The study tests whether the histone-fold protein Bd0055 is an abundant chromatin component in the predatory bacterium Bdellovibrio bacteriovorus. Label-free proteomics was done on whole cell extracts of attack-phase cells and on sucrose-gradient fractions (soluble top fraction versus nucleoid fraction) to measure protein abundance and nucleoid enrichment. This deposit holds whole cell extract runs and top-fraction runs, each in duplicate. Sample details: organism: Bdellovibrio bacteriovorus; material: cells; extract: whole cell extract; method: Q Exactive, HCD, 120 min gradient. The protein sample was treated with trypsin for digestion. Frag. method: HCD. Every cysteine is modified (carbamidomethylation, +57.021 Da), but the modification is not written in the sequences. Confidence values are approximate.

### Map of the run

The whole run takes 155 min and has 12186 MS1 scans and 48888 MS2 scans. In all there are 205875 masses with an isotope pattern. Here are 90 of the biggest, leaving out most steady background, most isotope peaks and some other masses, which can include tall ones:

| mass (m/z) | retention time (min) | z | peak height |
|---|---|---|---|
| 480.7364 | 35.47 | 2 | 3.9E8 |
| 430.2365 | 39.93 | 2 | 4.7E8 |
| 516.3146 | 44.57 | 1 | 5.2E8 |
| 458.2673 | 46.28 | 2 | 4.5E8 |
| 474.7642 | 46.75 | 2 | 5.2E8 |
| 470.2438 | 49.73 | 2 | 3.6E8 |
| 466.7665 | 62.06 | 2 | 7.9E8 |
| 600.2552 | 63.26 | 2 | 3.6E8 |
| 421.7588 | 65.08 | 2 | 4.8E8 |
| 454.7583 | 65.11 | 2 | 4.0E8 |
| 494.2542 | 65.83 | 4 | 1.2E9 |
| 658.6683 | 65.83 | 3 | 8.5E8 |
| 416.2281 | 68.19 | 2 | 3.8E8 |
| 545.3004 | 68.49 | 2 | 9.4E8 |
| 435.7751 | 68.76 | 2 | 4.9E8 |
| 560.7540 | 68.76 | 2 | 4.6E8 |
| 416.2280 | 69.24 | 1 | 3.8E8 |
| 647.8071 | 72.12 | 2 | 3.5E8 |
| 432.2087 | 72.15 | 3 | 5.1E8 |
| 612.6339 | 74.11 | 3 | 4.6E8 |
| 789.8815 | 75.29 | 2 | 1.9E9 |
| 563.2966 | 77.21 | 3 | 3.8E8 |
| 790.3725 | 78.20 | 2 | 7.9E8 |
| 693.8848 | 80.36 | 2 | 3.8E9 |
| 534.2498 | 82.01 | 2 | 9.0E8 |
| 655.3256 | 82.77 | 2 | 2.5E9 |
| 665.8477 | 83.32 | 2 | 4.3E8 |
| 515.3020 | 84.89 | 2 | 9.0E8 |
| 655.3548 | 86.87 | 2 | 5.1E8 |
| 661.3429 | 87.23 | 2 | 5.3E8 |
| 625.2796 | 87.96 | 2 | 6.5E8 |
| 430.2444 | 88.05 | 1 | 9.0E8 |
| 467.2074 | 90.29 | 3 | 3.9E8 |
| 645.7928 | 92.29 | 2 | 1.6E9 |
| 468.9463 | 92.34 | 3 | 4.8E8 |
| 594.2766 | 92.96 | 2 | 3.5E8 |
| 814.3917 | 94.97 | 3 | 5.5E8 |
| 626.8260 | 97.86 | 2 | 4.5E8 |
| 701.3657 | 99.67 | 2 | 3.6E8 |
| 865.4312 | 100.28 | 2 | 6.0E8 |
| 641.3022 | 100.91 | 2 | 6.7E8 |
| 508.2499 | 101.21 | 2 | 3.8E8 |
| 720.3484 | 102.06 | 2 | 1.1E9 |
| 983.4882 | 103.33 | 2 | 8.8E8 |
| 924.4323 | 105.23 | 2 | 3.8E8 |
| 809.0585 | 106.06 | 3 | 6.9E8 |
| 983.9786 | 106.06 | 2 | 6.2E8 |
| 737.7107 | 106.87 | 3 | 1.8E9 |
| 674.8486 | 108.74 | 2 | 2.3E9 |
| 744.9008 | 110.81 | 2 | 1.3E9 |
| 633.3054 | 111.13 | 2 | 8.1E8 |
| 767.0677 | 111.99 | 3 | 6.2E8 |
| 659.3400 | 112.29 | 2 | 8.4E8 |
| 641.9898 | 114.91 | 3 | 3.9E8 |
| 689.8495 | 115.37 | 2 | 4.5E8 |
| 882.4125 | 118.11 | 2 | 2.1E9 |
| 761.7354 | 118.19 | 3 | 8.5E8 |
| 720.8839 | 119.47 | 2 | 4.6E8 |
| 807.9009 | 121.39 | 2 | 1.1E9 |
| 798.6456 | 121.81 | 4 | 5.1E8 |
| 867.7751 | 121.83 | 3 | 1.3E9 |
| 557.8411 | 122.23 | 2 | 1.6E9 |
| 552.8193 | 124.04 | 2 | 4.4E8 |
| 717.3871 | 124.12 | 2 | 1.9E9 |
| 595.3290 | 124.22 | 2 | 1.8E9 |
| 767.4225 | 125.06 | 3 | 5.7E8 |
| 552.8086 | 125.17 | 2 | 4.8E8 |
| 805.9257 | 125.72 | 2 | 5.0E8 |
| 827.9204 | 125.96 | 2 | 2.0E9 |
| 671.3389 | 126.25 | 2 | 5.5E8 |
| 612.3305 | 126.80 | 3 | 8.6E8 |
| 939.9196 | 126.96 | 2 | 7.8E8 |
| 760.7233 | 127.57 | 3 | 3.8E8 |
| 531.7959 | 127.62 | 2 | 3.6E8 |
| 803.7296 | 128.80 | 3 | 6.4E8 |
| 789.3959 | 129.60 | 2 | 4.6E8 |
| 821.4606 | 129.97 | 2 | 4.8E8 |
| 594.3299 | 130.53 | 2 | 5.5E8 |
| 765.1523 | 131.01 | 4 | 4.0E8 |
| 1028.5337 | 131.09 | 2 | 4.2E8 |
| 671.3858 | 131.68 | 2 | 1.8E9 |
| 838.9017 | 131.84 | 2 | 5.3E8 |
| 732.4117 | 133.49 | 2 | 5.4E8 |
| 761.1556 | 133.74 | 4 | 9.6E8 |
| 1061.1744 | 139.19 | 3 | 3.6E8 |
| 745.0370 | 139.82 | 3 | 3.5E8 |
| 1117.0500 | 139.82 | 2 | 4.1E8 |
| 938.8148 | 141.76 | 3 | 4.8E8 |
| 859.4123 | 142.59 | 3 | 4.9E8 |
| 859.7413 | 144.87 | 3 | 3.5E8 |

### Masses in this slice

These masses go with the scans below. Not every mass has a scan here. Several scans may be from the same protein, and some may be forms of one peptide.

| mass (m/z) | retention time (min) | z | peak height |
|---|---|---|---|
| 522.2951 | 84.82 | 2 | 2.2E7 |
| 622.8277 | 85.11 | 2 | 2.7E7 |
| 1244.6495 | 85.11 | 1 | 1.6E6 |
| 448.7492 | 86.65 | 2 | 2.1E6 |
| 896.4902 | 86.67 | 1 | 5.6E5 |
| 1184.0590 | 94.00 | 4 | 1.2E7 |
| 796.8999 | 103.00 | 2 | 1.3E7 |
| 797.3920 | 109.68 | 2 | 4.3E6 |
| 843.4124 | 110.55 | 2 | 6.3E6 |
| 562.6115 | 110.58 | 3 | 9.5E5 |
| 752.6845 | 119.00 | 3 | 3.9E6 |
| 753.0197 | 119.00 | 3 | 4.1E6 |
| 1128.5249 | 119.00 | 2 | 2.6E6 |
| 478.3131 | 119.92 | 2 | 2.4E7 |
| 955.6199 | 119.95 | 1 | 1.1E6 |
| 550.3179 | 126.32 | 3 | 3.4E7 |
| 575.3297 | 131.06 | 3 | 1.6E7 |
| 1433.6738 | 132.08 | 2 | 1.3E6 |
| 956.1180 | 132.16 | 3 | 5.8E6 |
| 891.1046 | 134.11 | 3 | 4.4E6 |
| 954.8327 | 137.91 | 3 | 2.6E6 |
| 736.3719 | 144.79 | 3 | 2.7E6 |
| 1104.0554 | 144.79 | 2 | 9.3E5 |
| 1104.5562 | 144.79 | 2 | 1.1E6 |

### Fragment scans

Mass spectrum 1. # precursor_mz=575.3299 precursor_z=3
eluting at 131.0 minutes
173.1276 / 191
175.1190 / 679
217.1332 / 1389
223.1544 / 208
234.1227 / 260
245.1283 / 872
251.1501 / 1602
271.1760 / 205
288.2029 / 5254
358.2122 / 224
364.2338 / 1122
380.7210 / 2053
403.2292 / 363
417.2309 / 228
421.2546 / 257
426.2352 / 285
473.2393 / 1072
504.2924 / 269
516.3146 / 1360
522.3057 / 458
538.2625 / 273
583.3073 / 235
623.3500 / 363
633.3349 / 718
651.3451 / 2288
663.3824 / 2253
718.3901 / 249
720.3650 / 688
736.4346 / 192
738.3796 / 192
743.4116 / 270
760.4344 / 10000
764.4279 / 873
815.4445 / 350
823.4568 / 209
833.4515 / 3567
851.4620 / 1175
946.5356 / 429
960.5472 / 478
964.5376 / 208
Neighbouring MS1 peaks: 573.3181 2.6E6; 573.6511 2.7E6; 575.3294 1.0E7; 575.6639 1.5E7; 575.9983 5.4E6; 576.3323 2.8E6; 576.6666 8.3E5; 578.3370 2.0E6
Interpreted peaks:
y1 +R: 175.12
y2 +L: 288.20
y3 +D: 403.23
y4 +L: 516.31
y5 +F: 663.38
y6 +P: 760.43
y6²⁺: 380.72
y8 +SI: 960.55
b2 +LH: 251.15
b3 +L: 364.23
b4 +G: 421.25
b5 +T: 522.31
b6 +E: 651.35
b7 +I: 764.43
b8 +S: 851.46
b8²⁺: 426.24
b9 +I: 964.54
y2-NH3: 271.18
y6-NH3: 743.41
b5-H2O: 504.29
b6-H2O: 633.33
b8-H2O: 833.45
b8-H2O²⁺: 417.23
b9-H2O: 946.54
a2: 223.15
a6: 623.35
a7: 736.43
internal PF-CO: 217.13
internal PF: 245.13
internal IPF: 358.21
internal PFLD: 473.24
Sequence: LHLGTEISIPFLDLR
How sure: 70%
Could also be: LHLGTEISIPFLDIR (25%)
Mass alone cannot separate the I and L versions.
Source protein: PorV/PorQ family protein (Bd3141, Q6MIL4)

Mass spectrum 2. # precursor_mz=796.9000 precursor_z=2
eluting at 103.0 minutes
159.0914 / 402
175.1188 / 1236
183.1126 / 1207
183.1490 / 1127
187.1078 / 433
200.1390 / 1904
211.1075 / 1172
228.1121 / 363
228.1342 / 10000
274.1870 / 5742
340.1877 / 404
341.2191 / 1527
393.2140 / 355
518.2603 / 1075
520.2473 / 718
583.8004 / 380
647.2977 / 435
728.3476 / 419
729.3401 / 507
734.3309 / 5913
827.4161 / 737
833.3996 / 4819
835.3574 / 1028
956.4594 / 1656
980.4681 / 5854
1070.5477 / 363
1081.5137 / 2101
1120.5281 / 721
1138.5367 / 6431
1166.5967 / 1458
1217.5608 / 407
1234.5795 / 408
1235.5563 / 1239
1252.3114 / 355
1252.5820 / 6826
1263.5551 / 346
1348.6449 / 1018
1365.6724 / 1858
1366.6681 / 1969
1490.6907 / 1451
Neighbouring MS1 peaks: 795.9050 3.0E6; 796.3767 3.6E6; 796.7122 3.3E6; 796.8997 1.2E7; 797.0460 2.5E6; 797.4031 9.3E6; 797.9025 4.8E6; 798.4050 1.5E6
Interpreted peaks:
y1 +R: 175.12
y2 +V: 274.19
y4 +ED: 518.26
y5 +E: 647.30
y6 +S: 734.33
y7 +V: 833.40
y8 +F: 980.47
y9 +T: 1081.51
y10 +G: 1138.54
y11 +N: 1252.58
y12 +L: 1365.67
b2 +IN: 228.13
b3 +L: 341.22
y10-H2O: 1120.53
y11-H2O: 1234.58
y11-NH3: 1235.56
y12-NH3: 1348.64
b2-NH3: 211.11
a2: 200.14
internal VS: 187.11
y12 M+1: 1366.67
Sequence: INLNGTFVSEEDVR
How sure: 99%
Source protein: TonB system transport protein ExbD2 (tolR, Q6MQI8)

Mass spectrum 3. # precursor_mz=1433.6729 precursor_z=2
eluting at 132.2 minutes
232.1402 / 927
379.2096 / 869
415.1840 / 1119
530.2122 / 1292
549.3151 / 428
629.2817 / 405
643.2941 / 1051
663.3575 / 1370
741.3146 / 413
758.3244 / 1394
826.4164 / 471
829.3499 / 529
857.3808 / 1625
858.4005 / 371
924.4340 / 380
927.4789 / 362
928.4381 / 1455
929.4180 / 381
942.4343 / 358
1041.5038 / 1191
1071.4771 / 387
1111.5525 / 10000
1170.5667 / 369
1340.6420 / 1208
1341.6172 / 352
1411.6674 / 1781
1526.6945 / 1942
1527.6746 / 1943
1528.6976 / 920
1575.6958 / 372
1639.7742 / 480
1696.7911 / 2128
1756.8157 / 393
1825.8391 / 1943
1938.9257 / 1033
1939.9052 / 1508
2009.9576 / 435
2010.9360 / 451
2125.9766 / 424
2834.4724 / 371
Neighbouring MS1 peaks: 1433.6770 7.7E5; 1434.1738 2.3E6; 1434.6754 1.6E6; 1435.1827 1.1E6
Interpreted peaks:
y2 +GR: 232.14
y3 +F: 379.21
y5 +GL: 549.32
y6 +N: 663.36
y7 +Y: 826.42
y8 +T: 927.48
y10 +PS: 1111.55
y13 +AND: 1411.67
y15 +ID: 1639.77
y16 +G: 1696.79
y17 +E: 1825.84
y18 +I: 1938.93
y19 +A: 2009.96
b6: 629.28
b8 +LD: 857.38
b9 +A: 928.44
b10 +I: 1041.50
b11 +E: 1170.57
b13 +GI: 1340.64
b15 +DA: 1526.69
b19: 1939.91
internal PSTE: 415.18
internal PSTED: 530.21
internal PSTEDL: 643.29
Sequence: VPSTEDLDAIEGIDANDPSTYNGLFGR
How sure: 99%
Source protein: PorV/PorQ family protein (Bd3141, Q6MIL4)

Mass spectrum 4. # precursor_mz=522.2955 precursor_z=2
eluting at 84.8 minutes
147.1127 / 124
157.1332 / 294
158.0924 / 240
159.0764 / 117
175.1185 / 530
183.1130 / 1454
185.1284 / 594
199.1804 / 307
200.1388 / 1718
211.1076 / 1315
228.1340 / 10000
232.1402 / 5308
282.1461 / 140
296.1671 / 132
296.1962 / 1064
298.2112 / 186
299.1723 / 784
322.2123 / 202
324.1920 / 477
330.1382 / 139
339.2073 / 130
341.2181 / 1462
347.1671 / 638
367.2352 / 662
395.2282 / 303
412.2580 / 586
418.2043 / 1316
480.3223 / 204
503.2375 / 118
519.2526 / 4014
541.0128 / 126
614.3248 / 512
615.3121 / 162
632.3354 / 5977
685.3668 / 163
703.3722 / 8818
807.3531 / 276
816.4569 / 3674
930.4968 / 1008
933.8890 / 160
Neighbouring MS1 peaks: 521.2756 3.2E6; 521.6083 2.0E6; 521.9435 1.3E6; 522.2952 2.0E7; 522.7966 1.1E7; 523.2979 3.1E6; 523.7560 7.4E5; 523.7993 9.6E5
Interpreted peaks:
y1 +R: 175.12
y2 +G: 232.14
y3 +D: 347.17
y4 +A: 418.20
y5 +T: 519.25
y6 +L: 632.34
y7 +A: 703.37
y8 +I: 816.46
y9 +N: 930.50
b2 +LN: 228.13
b3 +I: 341.22
b4 +A: 412.26
y1-NH3: 158.09
y3-NH3: 330.14
y6-H2O: 614.32
y6-NH3: 615.31
y7-H2O: 685.37
b2-NH3: 211.11
b3-NH3: 324.19
b4-NH3: 395.23
a2: 200.14
internal IA-CO: 157.13
internal IA: 185.13
internal IAL: 298.21
internal NIA: 299.17
Sequence: LNIALTADGR
How sure: 99%
Source protein: TonB system transport protein ExbD2 (tolR, Q6MQI8)

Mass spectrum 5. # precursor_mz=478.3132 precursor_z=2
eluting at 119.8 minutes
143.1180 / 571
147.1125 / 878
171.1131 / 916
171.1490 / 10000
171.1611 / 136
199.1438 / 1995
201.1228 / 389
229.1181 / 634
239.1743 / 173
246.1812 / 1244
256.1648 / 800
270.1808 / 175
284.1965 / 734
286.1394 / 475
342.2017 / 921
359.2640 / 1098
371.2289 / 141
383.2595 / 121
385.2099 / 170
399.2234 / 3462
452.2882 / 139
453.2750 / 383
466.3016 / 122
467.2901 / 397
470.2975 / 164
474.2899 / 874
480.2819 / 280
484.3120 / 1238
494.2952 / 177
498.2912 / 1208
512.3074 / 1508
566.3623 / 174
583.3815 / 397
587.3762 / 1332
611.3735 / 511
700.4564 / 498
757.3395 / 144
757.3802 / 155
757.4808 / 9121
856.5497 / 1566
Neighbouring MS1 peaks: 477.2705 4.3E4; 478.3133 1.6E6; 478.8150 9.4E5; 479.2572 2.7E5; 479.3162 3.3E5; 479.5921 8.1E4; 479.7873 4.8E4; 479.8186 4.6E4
Interpreted peaks:
y1 +K: 147.11
y2 +V: 246.18
y3 +I: 359.26
y4 +D: 474.29
y5 +L: 587.38
y6 +L: 700.46
y7 +G: 757.48
y8 +V: 856.55
b2 +VV: 199.14
b3 +G: 256.16
a2: 171.15
internal GL-CO: 143.12
internal GL: 171.11
internal LD-CO: 201.12
internal LD: 229.12
internal VGL: 270.18
internal GLL: 284.20
internal LLD: 342.20
internal GLLD: 399.22
Sequence: VVGLLDIVK
How sure: 99%
Source protein: TonB system transport protein ExbD2 (tolR, Q6MQI8)

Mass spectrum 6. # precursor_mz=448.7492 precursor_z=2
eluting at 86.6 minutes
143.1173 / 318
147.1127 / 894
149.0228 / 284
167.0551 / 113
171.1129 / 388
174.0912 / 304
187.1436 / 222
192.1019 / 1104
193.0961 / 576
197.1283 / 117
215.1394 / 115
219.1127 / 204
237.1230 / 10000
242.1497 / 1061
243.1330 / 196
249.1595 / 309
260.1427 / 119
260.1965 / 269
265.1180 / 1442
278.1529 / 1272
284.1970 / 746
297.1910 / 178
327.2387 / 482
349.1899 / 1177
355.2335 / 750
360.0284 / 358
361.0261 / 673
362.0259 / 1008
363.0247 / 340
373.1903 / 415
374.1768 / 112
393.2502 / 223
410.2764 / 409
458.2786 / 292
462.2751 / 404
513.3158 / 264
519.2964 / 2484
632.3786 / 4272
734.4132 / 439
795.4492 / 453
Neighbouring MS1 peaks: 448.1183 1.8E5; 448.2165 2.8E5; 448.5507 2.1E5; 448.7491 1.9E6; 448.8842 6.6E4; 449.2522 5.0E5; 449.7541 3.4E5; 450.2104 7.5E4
Interpreted peaks:
y1 +K: 147.11
y2 +M: 278.15
y3 +A: 349.19
y4 +L: 462.28
y5 +G: 519.30
y6 +L: 632.38
y7 +Y: 795.45
b2 +TY: 265.12
y2-H2O: 260.14
a2: 237.12
internal LG-CO: 143.12
internal LG: 171.11
internal GLA: 242.15
internal LGL: 284.20
internal LGLA: 355.23
internal GLAM: 373.19
Sequence: TYLGLAMK
How sure: 99%
Source protein: PorV/PorQ family protein (Bd3141, Q6MIL4)

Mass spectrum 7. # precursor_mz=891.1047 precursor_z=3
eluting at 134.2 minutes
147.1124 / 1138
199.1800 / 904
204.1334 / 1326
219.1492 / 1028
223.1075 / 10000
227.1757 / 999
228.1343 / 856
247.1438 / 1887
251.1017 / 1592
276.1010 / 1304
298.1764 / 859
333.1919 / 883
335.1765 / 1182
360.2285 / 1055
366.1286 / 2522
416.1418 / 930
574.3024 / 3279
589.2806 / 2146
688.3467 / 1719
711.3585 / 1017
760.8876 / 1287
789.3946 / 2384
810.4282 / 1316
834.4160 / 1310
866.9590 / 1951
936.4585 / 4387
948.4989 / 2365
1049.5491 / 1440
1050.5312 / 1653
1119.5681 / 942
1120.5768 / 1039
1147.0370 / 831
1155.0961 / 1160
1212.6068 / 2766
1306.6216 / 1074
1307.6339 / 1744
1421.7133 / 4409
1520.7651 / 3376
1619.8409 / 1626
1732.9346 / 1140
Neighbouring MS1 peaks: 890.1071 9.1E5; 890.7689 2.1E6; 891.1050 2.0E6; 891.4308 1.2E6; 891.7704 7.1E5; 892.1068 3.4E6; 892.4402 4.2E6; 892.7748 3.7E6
Interpreted peaks:
y1 +K: 147.11
y2 +G: 204.13
y3 +M: 335.18
y6 +PAA: 574.30
y7 +N: 688.35
y8 +T: 789.39
y9 +F: 936.46
y10 +L: 1049.55
y11 +A: 1120.58
b3 +SMG: 276.10
Sequence: SMGMGGTILTTVQGSEALFTNPAAMGK as its M+1 isotope
How sure: 90%
Source protein: PorV/PorQ family protein (Bd3141, Q6MIL4)

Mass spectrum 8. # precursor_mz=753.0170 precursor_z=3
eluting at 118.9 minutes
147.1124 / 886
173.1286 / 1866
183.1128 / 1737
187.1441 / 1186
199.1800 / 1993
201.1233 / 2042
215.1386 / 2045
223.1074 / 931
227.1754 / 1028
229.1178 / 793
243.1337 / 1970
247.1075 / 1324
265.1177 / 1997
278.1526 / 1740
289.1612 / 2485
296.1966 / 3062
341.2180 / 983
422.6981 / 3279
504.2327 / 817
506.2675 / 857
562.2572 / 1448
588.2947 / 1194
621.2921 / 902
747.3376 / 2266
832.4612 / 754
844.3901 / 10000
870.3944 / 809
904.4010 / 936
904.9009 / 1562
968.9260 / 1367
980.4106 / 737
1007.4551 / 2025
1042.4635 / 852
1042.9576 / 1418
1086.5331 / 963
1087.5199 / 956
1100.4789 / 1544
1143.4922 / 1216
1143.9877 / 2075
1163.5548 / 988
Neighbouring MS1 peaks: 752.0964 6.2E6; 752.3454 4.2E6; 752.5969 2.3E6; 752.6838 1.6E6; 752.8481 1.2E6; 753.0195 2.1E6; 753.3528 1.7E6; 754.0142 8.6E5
Interpreted peaks:
y2 +NR: 289.16
y5 +SAD: 562.26
y7 +GQ: 747.34
y8 +P: 844.39
y8²⁺: 422.70
y9 +Y: 1007.46
y9²⁺: 504.23
y11 +GV: 1163.55
b2 +LD: 229.12
b6: 621.29
b9 +TEE: 980.41
a2: 201.12
internal EL-CO: 215.14
internal EL: 243.13
internal YT-H2O: 247.11
internal YT: 265.12
Sequence: LDAASYTEELGVYPGQSADNR as its M+1 isotope
How sure: 90%
Source protein: PorV/PorQ family protein (Bd3141, Q6MIL4)

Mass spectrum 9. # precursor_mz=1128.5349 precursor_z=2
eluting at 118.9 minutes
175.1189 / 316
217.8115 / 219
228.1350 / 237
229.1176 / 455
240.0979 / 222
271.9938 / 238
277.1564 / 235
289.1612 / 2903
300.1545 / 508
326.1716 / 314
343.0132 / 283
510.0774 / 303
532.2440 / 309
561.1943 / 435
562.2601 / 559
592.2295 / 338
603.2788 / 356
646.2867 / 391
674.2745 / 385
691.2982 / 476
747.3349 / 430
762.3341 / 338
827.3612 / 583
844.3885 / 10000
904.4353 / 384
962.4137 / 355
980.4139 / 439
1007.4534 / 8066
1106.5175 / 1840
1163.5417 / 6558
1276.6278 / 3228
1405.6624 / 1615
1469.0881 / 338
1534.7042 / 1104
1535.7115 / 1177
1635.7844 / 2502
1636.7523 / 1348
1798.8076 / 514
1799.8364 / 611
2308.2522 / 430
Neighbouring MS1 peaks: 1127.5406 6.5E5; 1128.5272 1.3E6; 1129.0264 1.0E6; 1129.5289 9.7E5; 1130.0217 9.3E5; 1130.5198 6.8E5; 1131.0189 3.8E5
Interpreted peaks:
y1 +R: 175.12
y2 +N: 289.16
y5 +SAD: 562.26
y7 +GQ: 747.33
y8 +P: 844.39
y9 +Y: 1007.45
y10 +V: 1106.52
y11 +G: 1163.54
y12 +L: 1276.63
y13 +E: 1405.66
y14 +E: 1534.70
y16 +YT: 1798.81
b2 +LD: 229.12
b3 +A: 300.15
b9: 980.41
y8-NH3: 827.36
b6-H2O: 603.28
b9-H2O: 962.41
y14 M+1: 1535.71
Sequence: LDAASYTEELGVYPGQSADNR
How sure: 90%
Source protein: PorV/PorQ family protein (Bd3141, Q6MIL4)

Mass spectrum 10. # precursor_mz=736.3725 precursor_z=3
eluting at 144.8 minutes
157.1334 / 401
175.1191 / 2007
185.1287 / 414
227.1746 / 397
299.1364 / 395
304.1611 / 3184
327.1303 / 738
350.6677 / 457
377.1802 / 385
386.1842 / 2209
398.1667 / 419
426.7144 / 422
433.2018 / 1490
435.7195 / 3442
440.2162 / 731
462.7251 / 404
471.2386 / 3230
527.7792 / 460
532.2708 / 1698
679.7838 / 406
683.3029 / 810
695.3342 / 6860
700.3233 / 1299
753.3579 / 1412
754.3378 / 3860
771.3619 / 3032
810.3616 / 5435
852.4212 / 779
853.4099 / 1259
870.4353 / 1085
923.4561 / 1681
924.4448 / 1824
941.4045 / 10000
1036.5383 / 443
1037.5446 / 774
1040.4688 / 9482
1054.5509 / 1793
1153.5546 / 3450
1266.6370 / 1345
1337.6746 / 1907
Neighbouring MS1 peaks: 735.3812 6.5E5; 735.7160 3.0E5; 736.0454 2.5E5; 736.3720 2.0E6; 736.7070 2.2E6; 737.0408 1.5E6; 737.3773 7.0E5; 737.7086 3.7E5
Interpreted peaks:
y1 +R: 175.12
y2 +E: 304.16
y3 +E: 433.20
y4 +V: 532.27
y5 +Y: 695.33
y6 +D: 810.36
y7 +M: 941.40
y8 +V: 1040.47
y9 +L: 1153.55
y10 +L: 1266.64
y11 +A: 1337.67
b7: 700.32
b8 +A: 771.36
b9 +V: 870.44
b11 +AL: 1054.55
b4-NH3: 327.13
b5-NH3: 440.22
b7-NH3: 683.30
b8-H2O: 753.36
b8-NH3: 754.34
b9-H2O: 852.42
b9-NH3: 853.41
b10-H2O: 923.46
b10-NH3: 924.44
b11-H2O: 1036.54
internal AL-CO: 157.13
internal AL: 185.13
internal LL: 227.17
Sequence: QSGALENAVALLVMDYVEER
How sure: 99%
Source protein: Uncharacterized protein (Bd0984, Q6MP79)

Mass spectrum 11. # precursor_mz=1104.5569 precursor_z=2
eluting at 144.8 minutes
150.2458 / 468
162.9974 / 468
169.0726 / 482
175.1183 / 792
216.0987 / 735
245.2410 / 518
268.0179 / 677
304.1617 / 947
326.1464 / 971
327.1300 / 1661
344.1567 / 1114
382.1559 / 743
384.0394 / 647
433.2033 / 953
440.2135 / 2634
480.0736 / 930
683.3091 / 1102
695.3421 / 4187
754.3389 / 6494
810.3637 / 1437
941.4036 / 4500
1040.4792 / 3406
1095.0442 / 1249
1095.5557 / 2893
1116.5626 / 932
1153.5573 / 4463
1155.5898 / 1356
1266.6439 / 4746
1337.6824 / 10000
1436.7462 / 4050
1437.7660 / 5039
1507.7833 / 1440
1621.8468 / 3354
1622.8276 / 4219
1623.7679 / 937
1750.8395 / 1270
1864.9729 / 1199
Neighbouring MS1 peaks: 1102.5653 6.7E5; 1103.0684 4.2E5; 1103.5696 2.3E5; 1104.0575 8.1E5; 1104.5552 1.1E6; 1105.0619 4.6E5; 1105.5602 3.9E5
Interpreted peaks:
y1 +R: 175.12
y2 +E: 304.16
y3 +E: 433.20
y5 +YV: 695.34
y6 +D: 810.36
y7 +M: 941.40
y8 +V: 1040.48
y9 +L: 1153.56
y10 +L: 1266.64
y11 +A: 1337.68
y12 +V: 1436.75
y13 +A: 1507.78
y14 +N: 1621.85
b2 +QS: 216.10
b4 +GA: 344.16
b4-H2O: 326.15
b4-NH3: 327.13
b5-NH3: 440.21
b7-NH3: 683.31
b8-NH3: 754.34
prec-H2O²⁺: 1095.04
prec-NH3²⁺: 1095.56
Sequence: QSGALENAVALLVMDYVEER as its M+1 isotope
How sure: 99%
Source protein: Uncharacterized protein (Bd0984, Q6MP79)

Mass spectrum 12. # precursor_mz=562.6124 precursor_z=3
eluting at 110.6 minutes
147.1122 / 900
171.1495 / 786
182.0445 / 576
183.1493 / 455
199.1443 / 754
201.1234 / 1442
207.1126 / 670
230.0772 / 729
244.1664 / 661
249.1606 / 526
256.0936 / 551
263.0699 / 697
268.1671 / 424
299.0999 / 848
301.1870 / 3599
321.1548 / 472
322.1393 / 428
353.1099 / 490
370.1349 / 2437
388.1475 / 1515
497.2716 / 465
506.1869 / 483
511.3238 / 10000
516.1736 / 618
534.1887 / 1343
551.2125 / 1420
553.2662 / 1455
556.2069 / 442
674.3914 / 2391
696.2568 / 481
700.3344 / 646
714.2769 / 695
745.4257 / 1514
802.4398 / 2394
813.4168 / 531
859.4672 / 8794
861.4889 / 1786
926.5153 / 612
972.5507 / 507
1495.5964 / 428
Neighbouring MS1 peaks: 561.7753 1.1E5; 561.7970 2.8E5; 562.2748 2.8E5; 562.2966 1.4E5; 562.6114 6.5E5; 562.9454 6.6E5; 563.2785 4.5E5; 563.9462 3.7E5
Interpreted peaks:
y1 +K: 147.11
y2 +P: 244.17
y3 +G: 301.19
y5 +PL: 511.32
y6 +Y: 674.39
y7 +A: 745.43
y8 +G: 802.44
y9 +G: 859.47
y10 +I: 972.55
b2 +ND: 230.08
b4 +SA: 388.15
b5 +Y: 551.21
b6 +Y: 714.28
b3-H2O: 299.10
b4-H2O: 370.13
b5-NH3: 534.19
b6-H2O: 696.26
internal PLG: 268.17
internal SAY: 322.14
Sequence: NDSAYYIGGAYPLGPK
How sure: 99%
Source protein: PorV/PorQ family protein (Bd3141, Q6MIL4)

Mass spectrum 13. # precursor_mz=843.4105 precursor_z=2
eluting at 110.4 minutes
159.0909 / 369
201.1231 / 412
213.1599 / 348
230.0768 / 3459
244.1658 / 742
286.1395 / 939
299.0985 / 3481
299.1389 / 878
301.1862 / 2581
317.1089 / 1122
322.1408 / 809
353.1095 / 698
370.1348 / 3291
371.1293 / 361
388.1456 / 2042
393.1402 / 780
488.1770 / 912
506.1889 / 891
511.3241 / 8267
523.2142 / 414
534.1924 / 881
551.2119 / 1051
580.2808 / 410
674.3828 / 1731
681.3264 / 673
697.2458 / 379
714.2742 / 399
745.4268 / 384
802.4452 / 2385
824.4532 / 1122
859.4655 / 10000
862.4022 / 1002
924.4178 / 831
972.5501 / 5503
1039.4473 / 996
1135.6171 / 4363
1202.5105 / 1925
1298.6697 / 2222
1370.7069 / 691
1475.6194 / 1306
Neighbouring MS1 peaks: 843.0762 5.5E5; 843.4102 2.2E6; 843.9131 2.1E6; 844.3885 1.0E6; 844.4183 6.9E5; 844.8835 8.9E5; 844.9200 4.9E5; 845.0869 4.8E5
The same neutral mass as scan 12, at another charge and at about the same time. Shared peaks include scan 12's y2, y3, y5, y6, y7, y8, y9 and y10.
Interpreted peaks:
y2 +PK: 244.17
y3 +G: 301.19
y5 +PL: 511.32
y6 +Y: 674.38
y7 +A: 745.43
y8 +G: 802.45
y9 +G: 859.47
y10 +I: 972.55
y11 +Y: 1135.62
y12 +Y: 1298.67
b2 +ND: 230.08
b3 +S: 317.11
b4 +A: 388.15
b5 +Y: 551.21
b6 +Y: 714.27
b3-H2O: 299.10
b4-H2O: 370.13
b6-NH3: 697.25
a5: 523.21
internal SAY: 322.14
Sequence: NDSAYYIGGAYPLGPK
How sure: 99%
Source protein: PorV/PorQ family protein (Bd3141, Q6MIL4)
Probable co-eluting peptide: VLSWYDNETGFSNR (2+), giving b2 213.16, y5 580.28, y6 681.33, y8 924.42, y9 1039.45, y10 1202.51, y12 1475.62

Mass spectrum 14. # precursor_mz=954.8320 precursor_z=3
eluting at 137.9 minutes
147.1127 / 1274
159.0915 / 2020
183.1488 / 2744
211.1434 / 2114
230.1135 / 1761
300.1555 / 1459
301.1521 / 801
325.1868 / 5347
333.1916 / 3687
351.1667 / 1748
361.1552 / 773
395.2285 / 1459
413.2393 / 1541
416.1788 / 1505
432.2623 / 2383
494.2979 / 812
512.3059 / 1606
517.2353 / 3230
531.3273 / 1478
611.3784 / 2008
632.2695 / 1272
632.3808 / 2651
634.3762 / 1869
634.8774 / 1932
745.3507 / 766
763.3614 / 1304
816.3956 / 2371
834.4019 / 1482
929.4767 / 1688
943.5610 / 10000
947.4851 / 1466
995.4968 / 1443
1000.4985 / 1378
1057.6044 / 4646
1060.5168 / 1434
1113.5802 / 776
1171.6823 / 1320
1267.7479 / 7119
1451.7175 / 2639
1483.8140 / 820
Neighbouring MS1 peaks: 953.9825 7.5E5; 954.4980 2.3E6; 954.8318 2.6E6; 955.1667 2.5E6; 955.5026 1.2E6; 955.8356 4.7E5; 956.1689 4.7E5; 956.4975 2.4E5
Interpreted peaks:
y1 +K: 147.11
y2 +W: 333.19
y3 +V: 432.26
y4 +V: 531.33
y5 +T: 632.38
y8 +PTL: 943.56
y9 +N: 1057.60
y11 +PL: 1267.75
y11²⁺: 634.38
y13 +DT: 1483.81
b8: 763.36
b9 +A: 834.40
b10 +L: 947.49
b4-H2O: 361.16
b6-H2O: 517.24
b7-H2O: 632.27
b8-H2O: 745.35
b9-H2O: 816.40
b10-H2O: 929.48
b11-H2O: 1060.52
internal PL-CO: 183.15
internal PL: 211.14
internal TQ: 230.11
internal DIA: 300.16
internal TQA: 301.15
internal PLN: 325.19
internal DIAL: 413.24
internal TQAD: 416.18
internal PTLTV: 512.31
internal PTLTVV: 611.38
W immonium: 159.09
y11²⁺ M+1: 634.88
Sequence: GTGYGVDIALMTQADTPLNPTLTVVWK as its M+1 isotope
How sure: 90%
Source protein: PorV/PorQ family protein (Bd3141, Q6MIL4)

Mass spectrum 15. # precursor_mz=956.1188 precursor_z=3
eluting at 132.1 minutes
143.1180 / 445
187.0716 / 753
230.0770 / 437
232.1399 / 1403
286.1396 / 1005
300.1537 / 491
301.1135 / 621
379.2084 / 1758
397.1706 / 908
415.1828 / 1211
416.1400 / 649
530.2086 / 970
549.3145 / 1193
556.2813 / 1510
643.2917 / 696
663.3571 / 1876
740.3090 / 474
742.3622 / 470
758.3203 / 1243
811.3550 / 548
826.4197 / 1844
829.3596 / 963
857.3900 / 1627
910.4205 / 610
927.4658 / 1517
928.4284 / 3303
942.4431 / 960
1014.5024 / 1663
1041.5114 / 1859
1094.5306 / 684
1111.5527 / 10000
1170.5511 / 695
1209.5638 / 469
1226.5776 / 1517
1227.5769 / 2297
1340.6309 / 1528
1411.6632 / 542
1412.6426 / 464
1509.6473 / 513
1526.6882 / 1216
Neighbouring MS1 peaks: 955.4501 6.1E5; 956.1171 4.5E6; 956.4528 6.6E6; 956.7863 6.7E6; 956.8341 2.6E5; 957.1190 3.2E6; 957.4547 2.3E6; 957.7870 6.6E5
The same neutral mass as scan 3, at another charge and at about the same time. Recurring here: that scan's y2, y3, y5, y6, y7, y8, y10 and y13.
Interpreted peaks:
y2 +GR: 232.14
y3 +F: 379.21
y5 +GL: 549.31
y6 +N: 663.36
y7 +Y: 826.42
y8 +T: 927.47
y9 +S: 1014.50
y10 +P: 1111.55
y10²⁺: 556.28
y11 +D: 1226.58
y12 +N: 1340.63
y13 +A: 1411.66
y14 +D: 1526.69
b7: 742.36
b8 +D: 857.39
b9 +A: 928.43
b10 +I: 1041.51
b11 +E: 1170.55
b12 +G: 1227.58
y10-NH3: 1094.53
y14-NH3: 1509.65
b9-H2O: 910.42
b12-H2O: 1209.56
internal DA: 187.07
internal ND: 230.08
internal PST: 286.14
internal LDA: 300.15
internal DAN: 301.11
internal PSTE: 415.18
internal DAND: 416.14
internal PSTED: 530.21
internal PSTEDL: 643.29
Sequence: VPSTEDLDAIEGIDANDPSTYNGLFGR
How sure: 99%
Source protein: PorV/PorQ family protein (Bd3141, Q6MIL4)

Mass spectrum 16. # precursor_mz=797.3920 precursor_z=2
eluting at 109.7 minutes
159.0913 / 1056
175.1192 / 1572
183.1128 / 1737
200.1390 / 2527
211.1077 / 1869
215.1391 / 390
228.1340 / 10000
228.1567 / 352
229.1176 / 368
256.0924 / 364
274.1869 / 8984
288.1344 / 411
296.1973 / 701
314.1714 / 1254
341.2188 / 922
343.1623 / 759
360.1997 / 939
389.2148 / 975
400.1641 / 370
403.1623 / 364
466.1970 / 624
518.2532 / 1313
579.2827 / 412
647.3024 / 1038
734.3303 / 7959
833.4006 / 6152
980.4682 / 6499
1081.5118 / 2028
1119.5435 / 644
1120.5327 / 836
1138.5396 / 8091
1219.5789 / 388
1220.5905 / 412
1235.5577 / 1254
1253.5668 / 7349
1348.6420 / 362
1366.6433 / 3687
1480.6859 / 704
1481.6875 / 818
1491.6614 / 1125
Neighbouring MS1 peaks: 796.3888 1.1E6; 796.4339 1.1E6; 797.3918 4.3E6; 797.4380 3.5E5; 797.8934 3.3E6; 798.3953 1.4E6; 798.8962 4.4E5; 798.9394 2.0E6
Against scan 2, the neutral mass is about 0.98 Da heavier. Shared peaks include scan 2's y2, y4, y5, y6, y7, y8, y9 and y10. Shifted by that mass: that scan's y11 to 1253.57, y12 to 1366.64.
Interpreted peaks:
y1 +R: 175.12
y2 +V: 274.19
y3 +D: 389.21
y4 +E: 518.25
y5 +E: 647.30
y6 +S: 734.33
y7 +V: 833.40
y8 +F: 980.47
y9 +T: 1081.51
y10 +G: 1138.54
y11 +N[Deamidated]: 1253.57
y12 +L: 1366.64
y13 +N: 1480.69
b2 +IN: 228.13
b3 +L: 341.22
y10-H2O: 1120.53
y11-H2O: 1235.56
y12-H2O: 1348.64
b2-NH3: 211.11
a2: 200.14
internal LN[Deamidated]: 229.12
internal NLN[Deamidated]: 343.16
y13 M+1: 1481.69
Sequence: INLN[Deamidated]GTFVSEEDVR
How sure: 99%
Source protein: TonB system transport protein ExbD2 (tolR, Q6MQI8)

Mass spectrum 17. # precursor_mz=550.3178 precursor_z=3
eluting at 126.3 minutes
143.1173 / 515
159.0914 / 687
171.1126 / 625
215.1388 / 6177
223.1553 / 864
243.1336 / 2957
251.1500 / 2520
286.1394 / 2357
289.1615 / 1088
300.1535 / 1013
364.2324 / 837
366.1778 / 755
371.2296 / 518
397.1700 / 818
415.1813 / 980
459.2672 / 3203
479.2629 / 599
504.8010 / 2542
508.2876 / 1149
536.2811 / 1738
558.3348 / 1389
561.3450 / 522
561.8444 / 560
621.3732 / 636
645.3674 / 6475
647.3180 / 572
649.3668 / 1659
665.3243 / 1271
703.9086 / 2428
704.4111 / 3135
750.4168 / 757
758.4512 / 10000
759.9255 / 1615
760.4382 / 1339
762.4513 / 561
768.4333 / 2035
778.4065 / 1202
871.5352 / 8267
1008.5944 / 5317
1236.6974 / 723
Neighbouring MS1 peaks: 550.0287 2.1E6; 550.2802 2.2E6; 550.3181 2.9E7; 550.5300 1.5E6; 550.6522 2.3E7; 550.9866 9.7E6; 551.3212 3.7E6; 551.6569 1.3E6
Interpreted peaks:
y3 +GGR: 289.16
y5 +GL: 459.27
y6 +V: 558.33
y7 +S: 645.37
y8 +L: 758.45
y9 +L: 871.54
y10 +H: 1008.59
y10²⁺: 504.80
y11²⁺ +I: 561.35
y12 +D: 1236.70
y14²⁺ +GL: 703.91
y15²⁺ +E: 768.43
b2 +IE: 243.13
b3 +G: 300.15
b7: 778.41
a2: 215.14
a7: 750.42
internal GL-CO: 143.12
internal GL: 171.11
internal IH-CO: 223.16
internal IH: 251.15
internal GLD: 286.14
internal IHL: 364.23
internal DIH: 366.18
internal EGLD: 415.18
internal LDIH: 479.26
y11²⁺ M+1: 561.84
y14²⁺ M+1: 704.41
Sequence: IEGLDIHLLSVGLGGR
How sure: 99%
Source protein: PorV/PorQ family protein (Bd3141, Q6MIL4)

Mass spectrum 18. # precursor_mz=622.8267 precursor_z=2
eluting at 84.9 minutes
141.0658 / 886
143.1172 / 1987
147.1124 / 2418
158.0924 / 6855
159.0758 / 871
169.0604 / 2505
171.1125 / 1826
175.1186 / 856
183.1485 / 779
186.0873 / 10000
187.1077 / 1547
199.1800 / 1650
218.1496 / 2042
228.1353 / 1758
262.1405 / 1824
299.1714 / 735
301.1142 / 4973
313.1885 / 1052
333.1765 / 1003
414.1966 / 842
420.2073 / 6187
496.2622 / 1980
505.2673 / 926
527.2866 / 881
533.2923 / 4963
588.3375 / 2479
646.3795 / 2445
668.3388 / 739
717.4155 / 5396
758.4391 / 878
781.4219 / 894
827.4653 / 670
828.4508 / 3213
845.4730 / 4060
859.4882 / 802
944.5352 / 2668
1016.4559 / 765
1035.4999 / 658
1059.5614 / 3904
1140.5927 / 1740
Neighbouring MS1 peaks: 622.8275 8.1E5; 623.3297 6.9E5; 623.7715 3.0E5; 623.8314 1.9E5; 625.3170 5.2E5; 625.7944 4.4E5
Interpreted peaks:
y1 +K: 147.11
y2 +D: 262.14
y3 +A: 333.18
y4 +S: 420.21
y5 +I: 533.29
y6 +I: 646.38
y7 +A: 717.42
y8 +Q: 845.47
y9 +V: 944.54
y10 +D: 1059.56
b2 +NA: 186.09
b3 +D: 301.11
y8-H2O: 827.47
y8-NH3: 828.45
b2-NH3: 169.06
a2: 158.09
internal SA-H2O: 141.07
internal SA: 159.08
internal VQ: 228.14
internal VQA: 299.17
internal QAI: 313.19
internal ADVQ: 414.20
Sequence: NADVQAIISADK
How sure: 99%
Source protein: TonB system transport protein ExbD2 (tolR, Q6MQI8)

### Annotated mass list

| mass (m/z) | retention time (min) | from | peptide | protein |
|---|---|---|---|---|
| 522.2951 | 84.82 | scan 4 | LNIALTADGR | tolR |
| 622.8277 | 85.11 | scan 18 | NADVQAIISADK | tolR |
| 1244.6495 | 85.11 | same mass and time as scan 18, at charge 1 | NADVQAIISADK | tolR |
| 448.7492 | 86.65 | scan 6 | TYLGLAMK | PorV/PorQ family protein (Q6MIL4) |
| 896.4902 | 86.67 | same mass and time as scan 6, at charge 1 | TYLGLAMK | PorV/PorQ family protein (Q6MIL4) |
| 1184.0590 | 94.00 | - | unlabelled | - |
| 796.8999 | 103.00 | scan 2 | INLNGTFVSEEDVR | tolR |
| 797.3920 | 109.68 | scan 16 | INLN[Deamidated]GTFVSEEDVR | tolR |
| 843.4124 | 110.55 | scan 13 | NDSAYYIGGAYPLGPK | PorV/PorQ family protein (Q6MIL4) |
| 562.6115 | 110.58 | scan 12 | NDSAYYIGGAYPLGPK | PorV/PorQ family protein (Q6MIL4) |
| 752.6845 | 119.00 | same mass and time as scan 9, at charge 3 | LDAASYTEELGVYPGQSADNR | PorV/PorQ family protein (Q6MIL4) |
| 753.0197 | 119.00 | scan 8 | LDAASYTEELGVYPGQSADNR as its M+1 isotope | PorV/PorQ family protein (Q6MIL4) |
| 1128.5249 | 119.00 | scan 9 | LDAASYTEELGVYPGQSADNR | PorV/PorQ family protein (Q6MIL4) |
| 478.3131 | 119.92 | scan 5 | VVGLLDIVK | tolR |
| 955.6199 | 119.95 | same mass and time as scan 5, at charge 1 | VVGLLDIVK | tolR |
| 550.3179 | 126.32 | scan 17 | IEGLDIHLLSVGLGGR | PorV/PorQ family protein (Q6MIL4) |
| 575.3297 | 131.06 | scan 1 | LHLGTEISIPFLDLR (I or L uncertain) | PorV/PorQ family protein (Q6MIL4) |
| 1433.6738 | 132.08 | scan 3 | VPSTEDLDAIEGIDANDPSTYNGLFGR | PorV/PorQ family protein (Q6MIL4) |
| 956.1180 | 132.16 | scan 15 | VPSTEDLDAIEGIDANDPSTYNGLFGR | PorV/PorQ family protein (Q6MIL4) |
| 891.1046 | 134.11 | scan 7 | SMGMGGTILTTVQGSEALFTNPAAMGK as its M+1 isotope | PorV/PorQ family protein (Q6MIL4) |
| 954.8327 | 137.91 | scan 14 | GTGYGVDIALMTQADTPLNPTLTVVWK as its M+1 isotope | PorV/PorQ family protein (Q6MIL4) |
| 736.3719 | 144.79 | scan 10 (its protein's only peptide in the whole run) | QSGALENAVALLVMDYVEER | Uncharacterized protein (Q6MP79) (rests on one peptide) |
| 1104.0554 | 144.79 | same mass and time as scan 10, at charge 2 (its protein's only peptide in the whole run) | QSGALENAVALLVMDYVEER | Uncharacterized protein (Q6MP79) (rests on one peptide) |
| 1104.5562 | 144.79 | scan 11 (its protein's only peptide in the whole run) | QSGALENAVALLVMDYVEER as its M+1 isotope | Uncharacterized protein (Q6MP79) (rests on one peptide) |

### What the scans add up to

- Scans 1, 3, 6, 7, 8, 9, 12, 13, 14, 15 and 17: 8 peptides of PorV/PorQ family protein (Bd3141, Q6MIL4). These scans cover residues 31-100, 145-168, 202-228, 286-300 and 321-341 of its 372 residues.
- Scans 2, 4, 5, 16 and 18: 4 peptides of TonB system transport protein ExbD2 (tolR, Q6MQI8). These scans cover residues 61-84, 94-105 and 112-120 of its 134 residues.